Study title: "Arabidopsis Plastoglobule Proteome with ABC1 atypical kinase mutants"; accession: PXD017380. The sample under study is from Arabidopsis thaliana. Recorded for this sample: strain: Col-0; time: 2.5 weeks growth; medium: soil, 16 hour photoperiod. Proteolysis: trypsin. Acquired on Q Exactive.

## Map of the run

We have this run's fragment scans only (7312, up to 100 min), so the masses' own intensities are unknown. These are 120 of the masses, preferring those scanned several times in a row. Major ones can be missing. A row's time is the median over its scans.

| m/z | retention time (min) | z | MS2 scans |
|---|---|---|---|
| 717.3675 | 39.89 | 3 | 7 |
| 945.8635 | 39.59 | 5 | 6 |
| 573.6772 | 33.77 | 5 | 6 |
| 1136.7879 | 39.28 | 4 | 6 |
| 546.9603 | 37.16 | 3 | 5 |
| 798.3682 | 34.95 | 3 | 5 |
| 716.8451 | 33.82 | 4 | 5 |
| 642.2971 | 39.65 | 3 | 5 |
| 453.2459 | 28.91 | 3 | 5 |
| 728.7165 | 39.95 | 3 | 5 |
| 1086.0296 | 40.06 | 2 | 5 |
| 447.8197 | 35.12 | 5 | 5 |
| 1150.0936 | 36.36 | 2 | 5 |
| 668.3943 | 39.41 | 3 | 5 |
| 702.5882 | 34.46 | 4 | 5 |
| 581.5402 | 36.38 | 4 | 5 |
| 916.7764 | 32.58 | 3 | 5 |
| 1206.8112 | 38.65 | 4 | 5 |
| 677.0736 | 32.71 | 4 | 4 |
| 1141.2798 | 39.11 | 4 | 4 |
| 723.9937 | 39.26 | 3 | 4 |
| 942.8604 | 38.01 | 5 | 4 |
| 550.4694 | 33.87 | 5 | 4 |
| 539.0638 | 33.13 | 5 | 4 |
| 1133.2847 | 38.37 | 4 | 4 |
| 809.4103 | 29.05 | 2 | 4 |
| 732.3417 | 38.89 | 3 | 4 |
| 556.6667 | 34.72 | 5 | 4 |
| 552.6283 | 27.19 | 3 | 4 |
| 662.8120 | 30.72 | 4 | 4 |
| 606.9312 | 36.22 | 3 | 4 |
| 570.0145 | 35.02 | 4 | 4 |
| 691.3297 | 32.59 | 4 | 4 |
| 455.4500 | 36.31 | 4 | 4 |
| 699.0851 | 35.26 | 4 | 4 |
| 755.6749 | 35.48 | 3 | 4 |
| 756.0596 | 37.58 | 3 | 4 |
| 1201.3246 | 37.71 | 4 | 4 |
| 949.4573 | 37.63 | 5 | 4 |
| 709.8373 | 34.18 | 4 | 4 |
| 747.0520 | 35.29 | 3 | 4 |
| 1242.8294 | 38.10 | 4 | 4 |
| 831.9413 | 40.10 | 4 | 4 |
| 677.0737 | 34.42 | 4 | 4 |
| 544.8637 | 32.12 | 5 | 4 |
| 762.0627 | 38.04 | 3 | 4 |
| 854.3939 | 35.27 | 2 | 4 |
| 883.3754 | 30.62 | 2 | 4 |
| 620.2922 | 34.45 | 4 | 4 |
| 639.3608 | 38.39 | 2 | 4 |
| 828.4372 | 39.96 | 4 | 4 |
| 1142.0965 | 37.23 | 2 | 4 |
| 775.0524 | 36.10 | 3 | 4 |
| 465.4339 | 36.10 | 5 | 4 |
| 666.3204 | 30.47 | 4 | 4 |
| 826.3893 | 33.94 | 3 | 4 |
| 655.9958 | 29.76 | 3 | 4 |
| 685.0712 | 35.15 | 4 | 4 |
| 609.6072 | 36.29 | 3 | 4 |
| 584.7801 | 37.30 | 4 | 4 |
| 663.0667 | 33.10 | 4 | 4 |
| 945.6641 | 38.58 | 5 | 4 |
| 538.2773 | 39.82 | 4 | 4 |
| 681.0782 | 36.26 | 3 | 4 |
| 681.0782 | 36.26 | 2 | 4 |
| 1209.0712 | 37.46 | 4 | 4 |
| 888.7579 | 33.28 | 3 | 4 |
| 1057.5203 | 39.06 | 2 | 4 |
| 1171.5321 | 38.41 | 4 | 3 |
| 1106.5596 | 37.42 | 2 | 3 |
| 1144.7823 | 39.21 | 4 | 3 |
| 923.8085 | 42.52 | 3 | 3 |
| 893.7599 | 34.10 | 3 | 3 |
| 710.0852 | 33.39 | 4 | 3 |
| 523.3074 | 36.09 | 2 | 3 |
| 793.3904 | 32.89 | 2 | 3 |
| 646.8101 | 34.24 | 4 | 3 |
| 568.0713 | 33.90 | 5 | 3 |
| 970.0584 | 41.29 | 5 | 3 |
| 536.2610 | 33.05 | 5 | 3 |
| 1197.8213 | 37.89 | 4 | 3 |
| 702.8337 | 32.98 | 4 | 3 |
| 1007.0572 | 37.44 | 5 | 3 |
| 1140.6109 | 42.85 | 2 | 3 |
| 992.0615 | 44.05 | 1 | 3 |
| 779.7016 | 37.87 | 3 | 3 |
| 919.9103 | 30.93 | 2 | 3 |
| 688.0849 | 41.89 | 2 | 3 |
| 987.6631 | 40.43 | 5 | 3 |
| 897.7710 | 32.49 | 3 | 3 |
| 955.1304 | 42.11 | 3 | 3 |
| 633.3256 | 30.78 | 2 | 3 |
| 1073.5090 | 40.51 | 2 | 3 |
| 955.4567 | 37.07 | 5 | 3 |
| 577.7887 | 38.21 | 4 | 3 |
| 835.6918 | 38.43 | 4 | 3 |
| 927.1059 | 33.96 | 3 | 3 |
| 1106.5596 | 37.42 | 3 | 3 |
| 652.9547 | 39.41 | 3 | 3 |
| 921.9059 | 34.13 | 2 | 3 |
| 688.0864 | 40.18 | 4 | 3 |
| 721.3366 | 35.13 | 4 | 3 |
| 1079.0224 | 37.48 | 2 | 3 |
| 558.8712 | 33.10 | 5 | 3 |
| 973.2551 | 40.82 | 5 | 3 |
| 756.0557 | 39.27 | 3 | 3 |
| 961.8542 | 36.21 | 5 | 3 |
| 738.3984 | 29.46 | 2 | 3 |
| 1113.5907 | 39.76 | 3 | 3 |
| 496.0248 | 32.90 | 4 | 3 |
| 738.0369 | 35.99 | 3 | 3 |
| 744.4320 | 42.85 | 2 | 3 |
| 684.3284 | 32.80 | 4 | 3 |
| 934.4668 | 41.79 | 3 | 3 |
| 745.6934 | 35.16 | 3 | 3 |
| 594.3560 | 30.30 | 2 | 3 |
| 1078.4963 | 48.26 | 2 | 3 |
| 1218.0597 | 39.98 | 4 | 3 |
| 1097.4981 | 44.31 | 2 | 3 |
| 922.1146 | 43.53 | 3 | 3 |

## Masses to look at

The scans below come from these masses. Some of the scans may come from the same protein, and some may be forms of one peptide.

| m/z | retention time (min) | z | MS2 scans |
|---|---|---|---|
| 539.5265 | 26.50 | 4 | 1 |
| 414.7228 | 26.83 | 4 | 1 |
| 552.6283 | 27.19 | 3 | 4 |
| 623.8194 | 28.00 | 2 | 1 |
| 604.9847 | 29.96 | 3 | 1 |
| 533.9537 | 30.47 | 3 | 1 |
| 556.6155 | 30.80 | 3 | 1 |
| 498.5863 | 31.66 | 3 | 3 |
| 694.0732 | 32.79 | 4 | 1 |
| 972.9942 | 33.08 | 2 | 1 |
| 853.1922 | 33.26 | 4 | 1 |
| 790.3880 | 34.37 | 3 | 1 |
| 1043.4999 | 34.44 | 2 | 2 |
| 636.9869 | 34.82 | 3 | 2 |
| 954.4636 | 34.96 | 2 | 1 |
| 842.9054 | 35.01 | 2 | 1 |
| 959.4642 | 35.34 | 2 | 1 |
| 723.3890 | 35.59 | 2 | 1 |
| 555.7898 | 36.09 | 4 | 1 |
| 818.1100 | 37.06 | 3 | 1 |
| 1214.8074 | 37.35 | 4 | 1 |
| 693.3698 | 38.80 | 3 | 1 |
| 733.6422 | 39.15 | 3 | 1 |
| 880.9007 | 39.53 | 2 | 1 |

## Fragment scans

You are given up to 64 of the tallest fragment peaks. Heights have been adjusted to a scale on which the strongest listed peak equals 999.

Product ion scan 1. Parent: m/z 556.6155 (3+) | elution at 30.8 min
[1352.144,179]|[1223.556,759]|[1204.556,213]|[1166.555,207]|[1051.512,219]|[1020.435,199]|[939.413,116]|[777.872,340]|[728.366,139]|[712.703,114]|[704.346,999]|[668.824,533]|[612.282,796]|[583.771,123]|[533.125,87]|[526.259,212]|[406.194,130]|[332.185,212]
Leading candidate: IFALGDSSSLRDSN(deam)GK [medium, 80%]
Ions assigned:
- 406.194: y4
- 526.259: y10^2
- 583.771: y11^2
- 612.282: y12^2
- 668.824: y13^2
- 704.346: y14^2
- 777.872: y15^2
- 1051.512: y10
- 1223.556: y12

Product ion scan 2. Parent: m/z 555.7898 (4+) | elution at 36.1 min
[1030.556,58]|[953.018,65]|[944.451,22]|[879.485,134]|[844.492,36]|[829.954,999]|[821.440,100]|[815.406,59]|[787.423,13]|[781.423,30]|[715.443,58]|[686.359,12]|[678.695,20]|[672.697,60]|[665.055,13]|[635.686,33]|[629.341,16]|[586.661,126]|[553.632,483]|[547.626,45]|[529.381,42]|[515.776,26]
Leading candidate: ADEFVPERFVGEEGEKLLR [high, 99%]
Ions assigned:
- 515.776: y9^2
- 529.381: y4
- 553.632: y14^3
- 586.661: y15^3
- 629.341: internal PERFV
- 635.686: y16^3
- 678.695: y17^3
- 715.443: y6
- 781.423: y13^2
- 821.440: y14-NH3^2
- 829.954: y14^2
- 844.492: y7
- 879.485: y15^2
- 944.451: b8
- 953.018: y16^2
- 1030.556: y9

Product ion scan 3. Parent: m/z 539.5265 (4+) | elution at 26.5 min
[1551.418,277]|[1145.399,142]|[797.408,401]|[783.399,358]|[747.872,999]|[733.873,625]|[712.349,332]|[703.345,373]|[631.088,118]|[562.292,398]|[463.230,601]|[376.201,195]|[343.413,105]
Leading candidate: TLC(cam)SKAENARLVVEIDNAK with an aluminium ion in place of three protons (+23.958 Da) (unlocalised) [low, 40%]
Ions assigned:
- 733.873: b13^2
- 747.872: y13^2
- 783.399: y14^2

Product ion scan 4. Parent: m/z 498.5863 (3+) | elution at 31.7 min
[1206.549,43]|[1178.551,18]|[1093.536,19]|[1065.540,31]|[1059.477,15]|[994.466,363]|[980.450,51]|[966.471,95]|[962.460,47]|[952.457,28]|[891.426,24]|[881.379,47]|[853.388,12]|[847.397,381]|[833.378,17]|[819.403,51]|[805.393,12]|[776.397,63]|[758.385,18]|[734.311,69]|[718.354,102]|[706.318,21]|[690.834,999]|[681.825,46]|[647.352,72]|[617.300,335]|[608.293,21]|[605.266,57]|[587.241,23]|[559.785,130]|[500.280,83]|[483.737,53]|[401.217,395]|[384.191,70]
Leading candidate: IFDRADEFVPER [high, 99%]
Ions assigned:
- 384.191: y3-NH3
- 401.217: y3
- 500.280: y4
- 559.785: y9^2
- 608.293: y10-H2O^2
- 617.300: y10^2
- 647.352: y5
- 681.825: y11-H2O^2
- 690.834: y11^2
- 718.354: b6
- 758.385: y6-H2O
- 776.397: y6
- 819.403: a7
- 847.397: b7
- 891.426: y7
- 962.460: y8
- 966.471: a8
- 994.466: b8
- 1065.540: a9
- 1093.536: b9

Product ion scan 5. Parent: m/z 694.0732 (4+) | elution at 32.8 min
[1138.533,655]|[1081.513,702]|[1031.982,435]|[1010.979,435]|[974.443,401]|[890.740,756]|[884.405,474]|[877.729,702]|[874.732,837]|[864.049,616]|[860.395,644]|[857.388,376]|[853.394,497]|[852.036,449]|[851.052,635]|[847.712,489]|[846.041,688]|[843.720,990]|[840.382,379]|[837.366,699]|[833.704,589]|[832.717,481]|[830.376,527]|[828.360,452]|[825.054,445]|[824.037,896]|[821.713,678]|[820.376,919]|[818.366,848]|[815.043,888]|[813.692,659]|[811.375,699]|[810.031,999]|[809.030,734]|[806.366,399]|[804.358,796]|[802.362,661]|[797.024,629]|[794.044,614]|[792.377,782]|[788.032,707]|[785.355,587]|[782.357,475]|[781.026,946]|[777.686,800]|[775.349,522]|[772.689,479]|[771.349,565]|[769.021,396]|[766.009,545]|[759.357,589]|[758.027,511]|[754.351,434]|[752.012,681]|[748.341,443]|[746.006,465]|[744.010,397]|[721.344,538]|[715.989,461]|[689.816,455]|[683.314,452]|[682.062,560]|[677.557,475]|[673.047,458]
Leading candidate: unassigned

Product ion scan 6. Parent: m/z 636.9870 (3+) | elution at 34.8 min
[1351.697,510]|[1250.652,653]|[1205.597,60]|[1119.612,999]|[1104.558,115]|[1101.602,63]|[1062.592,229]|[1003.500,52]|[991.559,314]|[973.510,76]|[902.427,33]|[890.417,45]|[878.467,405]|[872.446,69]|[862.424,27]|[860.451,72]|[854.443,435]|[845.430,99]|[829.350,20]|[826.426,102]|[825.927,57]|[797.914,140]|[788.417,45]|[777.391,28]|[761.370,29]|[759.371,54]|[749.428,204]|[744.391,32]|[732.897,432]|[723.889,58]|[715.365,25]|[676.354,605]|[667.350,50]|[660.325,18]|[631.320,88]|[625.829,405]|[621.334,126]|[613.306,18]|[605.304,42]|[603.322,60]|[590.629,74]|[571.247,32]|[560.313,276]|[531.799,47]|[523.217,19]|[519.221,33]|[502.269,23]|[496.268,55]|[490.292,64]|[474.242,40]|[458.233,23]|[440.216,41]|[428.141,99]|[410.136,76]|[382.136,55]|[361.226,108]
Leading candidate: SNGGELTMGAIEKMELTK [high, 99%]
Ions assigned:
- 428.141: b5-NH3
- 490.292: y4
- 502.269: internal IEKM
- 531.799: y9^2
- 560.313: y10^2
- 603.322: y5-H2O
- 621.334: y5
- 625.829: y11^2
- 631.320: parent-NH3^3
- 667.350: y12-H2O^2
- 676.354: y12^2
- 723.889: y13-H2O^2
- 732.897: y13^2
- 749.428: y6
- 788.417: y14-H2O^2
- 825.927: y15^2
- 826.426: y15^2 13C
- 829.350: b9-H2O
- 845.430: y16-H2O^2
- 854.443: y16^2
- 860.451: y7-H2O
- 878.467: y7
- 991.559: y8
- 1062.592: y9
- 1101.602: y10-H2O
- 1119.612: y10
- 1250.652: y11
- 1351.697: y12

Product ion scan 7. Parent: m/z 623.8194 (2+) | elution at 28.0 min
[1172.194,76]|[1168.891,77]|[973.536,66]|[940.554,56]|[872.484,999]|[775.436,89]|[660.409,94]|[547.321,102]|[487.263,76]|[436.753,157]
Leading candidate: GSETPDLTVATR [fairly high, 90%]
Ions assigned:
- 436.753: y8^2
- 487.263: y9^2
- 547.321: y5
- 660.409: y6
- 775.436: y7
- 872.484: y8
- 973.536: y9

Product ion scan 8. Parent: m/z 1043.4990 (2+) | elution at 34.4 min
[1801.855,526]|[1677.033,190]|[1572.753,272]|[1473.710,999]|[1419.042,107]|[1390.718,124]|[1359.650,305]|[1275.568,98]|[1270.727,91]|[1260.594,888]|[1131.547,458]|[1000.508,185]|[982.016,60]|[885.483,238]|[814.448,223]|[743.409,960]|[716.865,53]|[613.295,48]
Leading candidate: GQVGGDVNVEMDAAPGVDLSR [high, 99%]
Ions assigned:
- 613.295: b7
- 743.409: y7
- 814.448: y8
- 885.483: y9
- 1000.508: y10
- 1131.547: y11
- 1260.594: y12
- 1359.650: y13
- 1473.710: y14
- 1572.753: y15
- 1801.855: y18

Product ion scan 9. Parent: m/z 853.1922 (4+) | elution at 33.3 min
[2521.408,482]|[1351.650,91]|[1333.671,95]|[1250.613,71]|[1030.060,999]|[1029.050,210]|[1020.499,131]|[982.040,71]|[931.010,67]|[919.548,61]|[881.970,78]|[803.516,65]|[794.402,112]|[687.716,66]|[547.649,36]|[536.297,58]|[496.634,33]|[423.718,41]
Leading candidate: HVLWSNGPETETPTVGNKQC(cam)AGKDFVVLVAR [low, 60%]
Ions assigned:
- 536.297: b4
- 794.402: b7
- 803.516: y7
- 931.010: y17^2
- 1020.499: b9
- 1030.060: y19^2
- 1351.650: b12

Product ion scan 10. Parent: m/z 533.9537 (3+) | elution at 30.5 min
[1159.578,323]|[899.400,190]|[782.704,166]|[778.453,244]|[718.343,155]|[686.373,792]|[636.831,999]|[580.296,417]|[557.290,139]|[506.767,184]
Leading candidate: DLVIES(fo)HDAAFKVK [very low, 35%]
Ions assigned:
- 506.767: y9-H2O^2
- 580.296: y10^2
- 686.373: y12^2
- 778.453: y7
- 1159.578: y10

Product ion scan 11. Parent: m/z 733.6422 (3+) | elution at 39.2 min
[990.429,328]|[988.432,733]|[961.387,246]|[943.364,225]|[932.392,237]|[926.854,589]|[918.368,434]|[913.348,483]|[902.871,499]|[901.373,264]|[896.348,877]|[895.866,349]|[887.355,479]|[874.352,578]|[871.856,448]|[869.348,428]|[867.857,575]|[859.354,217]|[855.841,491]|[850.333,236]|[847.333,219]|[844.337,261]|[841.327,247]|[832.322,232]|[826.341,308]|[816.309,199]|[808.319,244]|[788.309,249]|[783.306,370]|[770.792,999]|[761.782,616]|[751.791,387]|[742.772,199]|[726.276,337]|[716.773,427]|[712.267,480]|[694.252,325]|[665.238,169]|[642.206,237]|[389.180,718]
Leading candidate: no peptide assigned

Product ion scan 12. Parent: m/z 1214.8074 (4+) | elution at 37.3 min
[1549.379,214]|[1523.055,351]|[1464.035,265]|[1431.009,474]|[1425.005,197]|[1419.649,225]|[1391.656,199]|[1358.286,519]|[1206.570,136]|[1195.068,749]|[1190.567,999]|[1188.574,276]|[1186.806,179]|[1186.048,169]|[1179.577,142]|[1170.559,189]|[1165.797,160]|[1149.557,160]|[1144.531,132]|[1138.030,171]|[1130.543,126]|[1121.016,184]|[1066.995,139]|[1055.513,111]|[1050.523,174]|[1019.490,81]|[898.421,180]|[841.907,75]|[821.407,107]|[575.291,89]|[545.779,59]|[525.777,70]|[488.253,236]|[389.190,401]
Leading candidate: no reliable match

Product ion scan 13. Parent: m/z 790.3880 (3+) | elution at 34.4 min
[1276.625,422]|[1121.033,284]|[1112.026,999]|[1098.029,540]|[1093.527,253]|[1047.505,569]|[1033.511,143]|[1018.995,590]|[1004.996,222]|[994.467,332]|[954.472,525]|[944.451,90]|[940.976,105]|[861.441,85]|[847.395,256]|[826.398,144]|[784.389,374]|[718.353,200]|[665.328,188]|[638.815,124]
Relative to scan 4, this peptide measures about 875.41 Da heavier. Shared peaks include scan 4's b6, b7, b8 and b9. Moved by the same mass: scan 4's y3 to 1276.625 (y11 here).
Leading candidate: IFDRADEFVPERFVGEEGEK [fairly high, 90%]
Ions assigned:
- 638.815: y11^2
- 665.328: y17^3
- 718.353: b6
- 784.389: parent-H2O^3
- 826.398: y14^2
- 847.395: b7
- 861.441: b14^2
- 954.472: b16^2
- 994.467: b8
- 1018.995: b17^2
- 1047.505: b18^2
- 1093.527: b9
- 1112.026: b19^2
- 1276.625: y11

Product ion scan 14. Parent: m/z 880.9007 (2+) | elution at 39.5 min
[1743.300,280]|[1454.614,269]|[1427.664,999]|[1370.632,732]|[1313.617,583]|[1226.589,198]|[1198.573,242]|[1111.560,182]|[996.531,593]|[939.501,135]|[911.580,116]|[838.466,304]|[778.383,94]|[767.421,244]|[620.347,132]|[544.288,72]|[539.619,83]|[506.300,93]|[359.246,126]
Leading candidate: ADFGGSS(fo)DGTAFNFLAR [medium, 65%]; ADFGGS(fo)SDGTAFNFLAR [very low, 25%]
Ions assigned, assuming the first:
- 359.246: y3
- 506.300: y4
- 620.347: y5
- 767.421: y6
- 838.466: y7
- 939.501: y8
- 996.531: y9
- 1111.560: y10
- 1226.589: y11
- 1313.617: y12
- 1370.632: y13
- 1427.664: y14

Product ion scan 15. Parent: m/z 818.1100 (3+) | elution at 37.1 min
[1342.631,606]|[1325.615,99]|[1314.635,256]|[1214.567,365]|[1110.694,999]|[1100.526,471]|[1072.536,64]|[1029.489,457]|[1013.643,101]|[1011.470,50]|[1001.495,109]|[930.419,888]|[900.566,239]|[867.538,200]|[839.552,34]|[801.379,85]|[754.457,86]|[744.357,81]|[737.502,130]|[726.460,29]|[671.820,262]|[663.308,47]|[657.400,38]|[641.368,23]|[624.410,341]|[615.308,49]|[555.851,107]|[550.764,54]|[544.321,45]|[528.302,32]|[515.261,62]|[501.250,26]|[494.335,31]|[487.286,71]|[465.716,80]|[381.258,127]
Leading candidate: LREESEGEVANQPLYLPGLIPK [high, 99%]
Ions assigned:
- 465.716: b8^2
- 550.764: b10^2
- 555.851: y10^2
- 615.308: b5
- 624.410: y6
- 641.368: internal PLYLPG
- 663.308: b12-NH3^2
- 671.820: b12^2
- 737.502: y7
- 744.357: b6
- 801.379: b7
- 900.566: y8
- 930.419: b8
- 1001.495: a9
- 1011.470: b9-H2O
- 1013.643: y9
- 1029.489: b9
- 1072.536: a10
- 1100.526: b10
- 1110.694: y10
- 1214.567: b11
- 1314.635: a12
- 1325.615: b12-NH3
- 1342.631: b12

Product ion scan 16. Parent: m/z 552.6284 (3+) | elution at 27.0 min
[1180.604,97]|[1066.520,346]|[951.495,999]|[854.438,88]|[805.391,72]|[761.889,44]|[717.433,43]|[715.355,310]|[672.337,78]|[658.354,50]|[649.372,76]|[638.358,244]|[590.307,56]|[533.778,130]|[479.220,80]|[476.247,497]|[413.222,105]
Leading candidate: ILSYLDPSEPKHEK [high, 99%]
Ions assigned:
- 413.222: y3
- 476.247: y8^2
- 590.307: y10^2
- 638.358: y5
- 715.355: y12^2
- 854.438: y7
- 951.495: y8
- 1066.520: y9

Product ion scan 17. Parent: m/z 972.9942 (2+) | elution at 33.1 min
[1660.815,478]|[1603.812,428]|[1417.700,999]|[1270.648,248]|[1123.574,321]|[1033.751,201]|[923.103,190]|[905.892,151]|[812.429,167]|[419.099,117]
Leading candidate: NAVGSVFFSTM(ox)EDGKIVK [fairly high, 90%]
Ions assigned:
- 1123.574: y10
- 1270.648: y11
- 1417.700: y12
- 1603.812: y14
- 1660.815: y15

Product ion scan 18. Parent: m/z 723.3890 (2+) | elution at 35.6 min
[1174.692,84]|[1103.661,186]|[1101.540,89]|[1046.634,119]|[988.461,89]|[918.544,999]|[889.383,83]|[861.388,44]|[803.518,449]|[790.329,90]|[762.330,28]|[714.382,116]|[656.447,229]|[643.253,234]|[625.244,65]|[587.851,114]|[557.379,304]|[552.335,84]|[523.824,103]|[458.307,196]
Leading candidate: (pyro)-QC(cam)AGKDFVVLVAR [fairly high, 90%]
Ions assigned:
- 458.307: y4
- 523.824: y9^2
- 552.335: y10^2
- 557.379: y5
- 587.851: y11^2
- 625.244: b6-H2O
- 643.253: b6
- 656.447: y6
- 714.382: parent-H2O^2
- 762.330: a7
- 790.329: b7
- 803.518: y7
- 889.383: b8
- 918.544: y8
- 988.461: b9
- 1046.634: y9
- 1101.540: b10
- 1103.661: y10
- 1174.692: y11

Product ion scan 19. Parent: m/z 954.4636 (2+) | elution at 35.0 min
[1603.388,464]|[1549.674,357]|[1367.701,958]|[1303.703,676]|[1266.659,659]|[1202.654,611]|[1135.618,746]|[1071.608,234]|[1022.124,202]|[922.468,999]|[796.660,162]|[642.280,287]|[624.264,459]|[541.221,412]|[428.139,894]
Leading candidate: SN(-nh3)GGELTMGAIEKM(ox)ELTK [very low, 35%]
Ions assigned:
- 428.139: b5
- 541.221: b6
- 624.264: b7-H2O
- 642.280: b7
- 922.468: parent-CH4SO^2
- 1071.608: y10-CH4SO
- 1135.618: y10
- 1202.654: y11-CH4SO
- 1266.659: y11
- 1303.703: y12-CH4SO
- 1367.701: y12

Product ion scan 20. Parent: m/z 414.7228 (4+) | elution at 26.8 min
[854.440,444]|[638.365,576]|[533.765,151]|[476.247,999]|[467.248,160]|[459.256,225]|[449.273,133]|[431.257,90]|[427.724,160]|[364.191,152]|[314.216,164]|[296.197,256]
Same neutral mass as scan 16, at another charge and at about the same time. Shared peaks include that scan's y5, y7 and y8^2.
Leading candidate: ILSYLDPSEPKHEK [fairly high, 90%]
Ions assigned:
- 296.197: b3-H2O
- 364.191: internal LSY
- 427.724: y7^2
- 467.248: y8-H2O^2
- 476.247: y8^2
- 533.765: y9^2
- 638.365: y5
- 854.440: y7

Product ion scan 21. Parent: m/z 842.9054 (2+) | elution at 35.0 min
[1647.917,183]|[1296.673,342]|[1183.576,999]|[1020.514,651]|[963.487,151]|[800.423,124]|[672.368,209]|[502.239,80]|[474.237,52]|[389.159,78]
Leading candidate: AGEMLYGYQPLATRD [fairly high, 90%]
Ions assigned:
- 474.237: a5
- 502.239: b5
- 672.368: y6
- 800.423: y7
- 963.487: y8
- 1020.514: y9
- 1183.576: y10
- 1296.673: y11

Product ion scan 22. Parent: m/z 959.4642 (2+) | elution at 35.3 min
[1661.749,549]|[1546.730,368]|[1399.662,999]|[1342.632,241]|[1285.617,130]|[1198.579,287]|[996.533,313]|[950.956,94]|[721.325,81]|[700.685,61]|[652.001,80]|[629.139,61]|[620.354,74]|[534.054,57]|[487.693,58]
Leading candidate: GKADFGGSSDGTAFNFLAR [fairly high, 90%]
Ions assigned:
- 620.354: y5
- 950.956: parent-NH3^2
- 996.533: y9
- 1198.579: y11
- 1285.617: y12
- 1342.632: y13
- 1399.662: y14
- 1546.730: y15
- 1661.749: y16

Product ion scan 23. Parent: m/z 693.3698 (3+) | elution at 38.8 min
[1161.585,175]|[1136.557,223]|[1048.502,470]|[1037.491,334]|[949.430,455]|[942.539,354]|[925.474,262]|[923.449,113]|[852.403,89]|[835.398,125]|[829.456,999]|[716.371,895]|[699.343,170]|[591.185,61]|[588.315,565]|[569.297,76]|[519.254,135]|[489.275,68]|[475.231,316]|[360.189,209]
Leading candidate: ILTATVDNANVLLQIDNAR, carrying an aluminium ion in place of three protons (+23.958 Da) at an undetermined site [low, 40%]
Ions assigned:
- 475.231: y4
- 588.315: y5
- 699.343: y6-NH3
- 716.371: y6
- 829.456: y7
- 852.403: b8
- 923.449: b9
- 942.539: y8
- 1037.491: b10
- 1136.557: b11

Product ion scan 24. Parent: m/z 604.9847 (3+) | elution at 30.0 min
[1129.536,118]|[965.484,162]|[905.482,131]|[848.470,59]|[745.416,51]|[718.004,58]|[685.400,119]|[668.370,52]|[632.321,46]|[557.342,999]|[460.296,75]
Leading candidate: VKAGEM(ox)LYGYQPLATR [fairly high, 90%]
Ions assigned:
- 460.296: y4
- 557.342: y5
- 668.370: y6-NH3
- 685.400: y6
- 848.470: y7
- 905.482: y8
- 965.484: b9

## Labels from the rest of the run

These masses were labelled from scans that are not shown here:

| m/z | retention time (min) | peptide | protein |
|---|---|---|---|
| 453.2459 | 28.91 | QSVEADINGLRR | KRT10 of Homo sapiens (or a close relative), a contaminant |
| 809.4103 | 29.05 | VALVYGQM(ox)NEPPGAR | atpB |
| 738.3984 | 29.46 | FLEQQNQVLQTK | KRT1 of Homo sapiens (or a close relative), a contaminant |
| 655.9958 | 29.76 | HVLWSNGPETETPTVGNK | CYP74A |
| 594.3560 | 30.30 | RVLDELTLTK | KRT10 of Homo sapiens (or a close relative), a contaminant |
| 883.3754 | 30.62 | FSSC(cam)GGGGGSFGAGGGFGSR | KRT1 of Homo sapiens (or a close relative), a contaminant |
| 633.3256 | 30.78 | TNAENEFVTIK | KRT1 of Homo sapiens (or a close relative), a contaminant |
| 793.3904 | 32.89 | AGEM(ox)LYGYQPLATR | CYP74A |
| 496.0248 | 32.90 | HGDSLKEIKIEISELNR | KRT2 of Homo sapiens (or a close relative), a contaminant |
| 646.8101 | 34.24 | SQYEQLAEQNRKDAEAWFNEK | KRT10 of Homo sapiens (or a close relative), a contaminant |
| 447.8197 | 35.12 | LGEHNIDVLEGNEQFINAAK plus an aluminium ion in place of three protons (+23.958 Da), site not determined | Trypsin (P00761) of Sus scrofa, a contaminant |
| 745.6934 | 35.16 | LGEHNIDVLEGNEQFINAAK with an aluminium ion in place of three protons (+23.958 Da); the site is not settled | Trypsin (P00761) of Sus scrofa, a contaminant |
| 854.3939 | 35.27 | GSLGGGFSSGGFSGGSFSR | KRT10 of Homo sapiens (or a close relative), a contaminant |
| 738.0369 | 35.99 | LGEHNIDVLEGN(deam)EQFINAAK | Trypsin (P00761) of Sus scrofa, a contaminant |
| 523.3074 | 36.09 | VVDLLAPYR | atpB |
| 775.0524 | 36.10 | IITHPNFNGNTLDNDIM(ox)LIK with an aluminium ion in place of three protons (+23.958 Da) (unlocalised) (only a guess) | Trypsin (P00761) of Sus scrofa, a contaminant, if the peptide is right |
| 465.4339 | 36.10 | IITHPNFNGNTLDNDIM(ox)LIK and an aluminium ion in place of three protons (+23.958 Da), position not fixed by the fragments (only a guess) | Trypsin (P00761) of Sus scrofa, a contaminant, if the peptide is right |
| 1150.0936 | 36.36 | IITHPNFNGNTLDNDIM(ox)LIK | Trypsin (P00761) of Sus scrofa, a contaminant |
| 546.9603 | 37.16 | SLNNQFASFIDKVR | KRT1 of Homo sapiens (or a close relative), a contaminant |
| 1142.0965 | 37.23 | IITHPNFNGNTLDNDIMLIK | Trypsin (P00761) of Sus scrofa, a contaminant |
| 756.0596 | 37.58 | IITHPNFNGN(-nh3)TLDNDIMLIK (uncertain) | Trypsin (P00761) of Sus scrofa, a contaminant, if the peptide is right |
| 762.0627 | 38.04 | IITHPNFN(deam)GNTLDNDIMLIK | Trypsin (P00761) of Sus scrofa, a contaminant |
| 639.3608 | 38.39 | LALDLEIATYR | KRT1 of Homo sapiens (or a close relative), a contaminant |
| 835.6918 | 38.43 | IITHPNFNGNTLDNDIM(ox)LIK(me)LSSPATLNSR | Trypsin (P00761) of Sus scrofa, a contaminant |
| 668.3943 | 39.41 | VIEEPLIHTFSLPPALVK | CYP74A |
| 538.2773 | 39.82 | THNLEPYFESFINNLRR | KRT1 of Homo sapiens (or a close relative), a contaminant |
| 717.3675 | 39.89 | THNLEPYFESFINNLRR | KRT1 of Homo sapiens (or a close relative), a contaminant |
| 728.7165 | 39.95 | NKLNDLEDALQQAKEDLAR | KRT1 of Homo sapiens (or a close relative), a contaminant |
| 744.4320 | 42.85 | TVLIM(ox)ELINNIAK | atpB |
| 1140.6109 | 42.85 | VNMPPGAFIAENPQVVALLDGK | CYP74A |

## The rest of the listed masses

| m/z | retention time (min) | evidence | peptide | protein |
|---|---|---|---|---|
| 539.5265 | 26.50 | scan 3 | TLC(cam)SKAENARLVVEIDNAK, carrying an aluminium ion in place of three protons (+23.958 Da) at an undetermined site (only a guess) | - |
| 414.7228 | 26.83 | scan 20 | ILSYLDPSEPKHEK | CYP74A |
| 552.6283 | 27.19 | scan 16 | ILSYLDPSEPKHEK | CYP74A |
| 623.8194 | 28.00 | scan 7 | GSETPDLTVATR | CYP74A |
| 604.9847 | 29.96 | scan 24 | VKAGEM(ox)LYGYQPLATR | CYP74A |
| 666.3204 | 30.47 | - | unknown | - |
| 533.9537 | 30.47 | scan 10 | DLVIES(fo)HDAAFKVK (only a guess) | CYP74A, if the peptide is right |
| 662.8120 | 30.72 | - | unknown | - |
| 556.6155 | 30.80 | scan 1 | IFALGDSSSLRDSN(deam)GK (uncertain) | NDC1, if the peptide is right |
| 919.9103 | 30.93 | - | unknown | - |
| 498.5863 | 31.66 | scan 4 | IFDRADEFVPER | CYP74A |
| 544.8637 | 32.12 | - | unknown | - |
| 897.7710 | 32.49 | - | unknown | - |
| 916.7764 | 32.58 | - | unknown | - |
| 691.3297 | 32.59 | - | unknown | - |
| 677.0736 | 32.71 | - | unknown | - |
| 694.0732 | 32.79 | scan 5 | unknown | - |
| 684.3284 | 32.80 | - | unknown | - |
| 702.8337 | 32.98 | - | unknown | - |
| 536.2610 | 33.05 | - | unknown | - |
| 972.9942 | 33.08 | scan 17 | NAVGSVFFSTM(ox)EDGKIVK | PES1 |
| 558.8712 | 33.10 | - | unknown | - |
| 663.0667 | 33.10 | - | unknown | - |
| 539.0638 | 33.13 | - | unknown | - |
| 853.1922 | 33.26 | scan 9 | HVLWSNGPETETPTVGNKQC(cam)AGKDFVVLVAR (uncertain) | CYP74A, if the peptide is right |
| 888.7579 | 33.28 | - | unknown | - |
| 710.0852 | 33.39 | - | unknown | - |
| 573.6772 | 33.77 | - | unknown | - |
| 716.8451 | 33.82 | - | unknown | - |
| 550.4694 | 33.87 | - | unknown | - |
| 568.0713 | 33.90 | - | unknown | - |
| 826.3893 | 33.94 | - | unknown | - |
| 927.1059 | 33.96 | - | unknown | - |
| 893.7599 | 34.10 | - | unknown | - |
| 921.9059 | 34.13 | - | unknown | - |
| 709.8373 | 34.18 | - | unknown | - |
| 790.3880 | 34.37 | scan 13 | IFDRADEFVPERFVGEEGEK | CYP74A |
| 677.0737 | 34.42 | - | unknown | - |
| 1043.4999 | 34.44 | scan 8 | GQVGGDVNVEMDAAPGVDLSR | KRT14 of Homo sapiens (or a close relative), a contaminant |
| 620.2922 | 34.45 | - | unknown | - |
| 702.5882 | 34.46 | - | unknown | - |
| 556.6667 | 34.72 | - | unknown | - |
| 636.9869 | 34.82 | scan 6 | SNGGELTMGAIEKMELTK | CYP74A |
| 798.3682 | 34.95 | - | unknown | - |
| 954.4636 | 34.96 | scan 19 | SN(-nh3)GGELTMGAIEKM(ox)ELTK (only a guess) | CYP74A, if the peptide is right |
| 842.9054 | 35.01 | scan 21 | AGEMLYGYQPLATRD | CYP74A |
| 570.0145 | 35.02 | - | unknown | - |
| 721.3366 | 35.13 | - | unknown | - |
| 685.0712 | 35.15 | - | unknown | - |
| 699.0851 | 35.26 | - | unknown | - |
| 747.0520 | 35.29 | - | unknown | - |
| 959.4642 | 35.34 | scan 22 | GKADFGGSSDGTAFNFLAR | CYP74A |
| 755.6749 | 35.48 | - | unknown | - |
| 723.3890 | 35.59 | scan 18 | (pyro)-QC(cam)AGKDFVVLVAR | CYP74A |
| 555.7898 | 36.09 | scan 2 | ADEFVPERFVGEEGEKLLR | CYP74A |
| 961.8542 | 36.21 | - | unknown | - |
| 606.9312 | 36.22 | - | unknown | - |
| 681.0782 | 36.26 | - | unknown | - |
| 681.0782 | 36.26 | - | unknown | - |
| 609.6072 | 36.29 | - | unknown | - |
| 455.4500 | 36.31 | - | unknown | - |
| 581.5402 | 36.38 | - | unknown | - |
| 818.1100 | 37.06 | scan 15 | LREESEGEVANQPLYLPGLIPK | PES1 |
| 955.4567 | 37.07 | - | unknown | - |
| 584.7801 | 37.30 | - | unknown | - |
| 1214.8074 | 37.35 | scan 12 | unknown | - |
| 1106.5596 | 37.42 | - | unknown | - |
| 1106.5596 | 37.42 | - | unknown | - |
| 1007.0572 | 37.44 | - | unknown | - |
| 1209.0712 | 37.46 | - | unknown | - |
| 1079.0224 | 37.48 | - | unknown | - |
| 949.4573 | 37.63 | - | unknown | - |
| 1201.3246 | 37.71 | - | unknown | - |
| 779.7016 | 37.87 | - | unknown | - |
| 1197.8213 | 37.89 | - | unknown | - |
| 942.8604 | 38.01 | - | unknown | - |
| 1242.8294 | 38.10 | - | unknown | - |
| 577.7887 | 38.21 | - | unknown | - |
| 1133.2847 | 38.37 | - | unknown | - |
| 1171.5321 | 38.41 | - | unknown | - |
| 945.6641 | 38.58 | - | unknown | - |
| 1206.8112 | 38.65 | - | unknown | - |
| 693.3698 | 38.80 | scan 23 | ILTATVDNANVLLQIDNAR + an aluminium ion in place of three protons (+23.958 Da) (site open) (only a guess) | KRT14 of Homo sapiens (or a close relative), a contaminant, if the peptide is right |
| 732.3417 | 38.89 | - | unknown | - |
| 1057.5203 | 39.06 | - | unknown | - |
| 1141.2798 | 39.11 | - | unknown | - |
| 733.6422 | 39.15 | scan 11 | unknown | - |
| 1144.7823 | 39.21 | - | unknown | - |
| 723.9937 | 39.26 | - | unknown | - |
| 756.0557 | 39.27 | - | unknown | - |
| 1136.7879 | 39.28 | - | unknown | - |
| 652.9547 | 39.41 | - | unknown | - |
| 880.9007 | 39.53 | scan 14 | ADFGGSS(fo)DGTAFNFLAR (site uncertain) | CYP74A |
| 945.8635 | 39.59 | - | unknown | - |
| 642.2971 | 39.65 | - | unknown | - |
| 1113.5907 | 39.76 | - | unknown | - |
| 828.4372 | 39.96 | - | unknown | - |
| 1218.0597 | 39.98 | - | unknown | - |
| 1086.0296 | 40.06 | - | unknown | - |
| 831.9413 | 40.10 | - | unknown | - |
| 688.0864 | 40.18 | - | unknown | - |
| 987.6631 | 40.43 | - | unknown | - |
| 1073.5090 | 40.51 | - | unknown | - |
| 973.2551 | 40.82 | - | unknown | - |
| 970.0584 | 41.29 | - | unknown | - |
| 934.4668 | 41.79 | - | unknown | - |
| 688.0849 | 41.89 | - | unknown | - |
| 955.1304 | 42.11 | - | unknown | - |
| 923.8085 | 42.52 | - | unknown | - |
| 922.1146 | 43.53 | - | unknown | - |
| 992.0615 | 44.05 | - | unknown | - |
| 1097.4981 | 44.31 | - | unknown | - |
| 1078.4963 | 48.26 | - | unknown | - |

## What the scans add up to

- Scans 2, 4, 6, 7, 13, 14, 16, 18, 20, 21, 22 and 24: 11 peptides of Allene oxide synthase, chloroplastic (CYP74A, Q96242). These scans cover residues 35-46, 153-166, 205-223, 358-375, 410-426, 429-451 and 470-482 of its 518 residues. Scans 9, 10 and 19 may belong here too.
- Scans 15 and 17: 2 peptides of Phytyl ester synthase 1, chloroplastic (PES1, Q9ZVN2). These scans cover residues 419-436 and 604-625 of its 704 residues.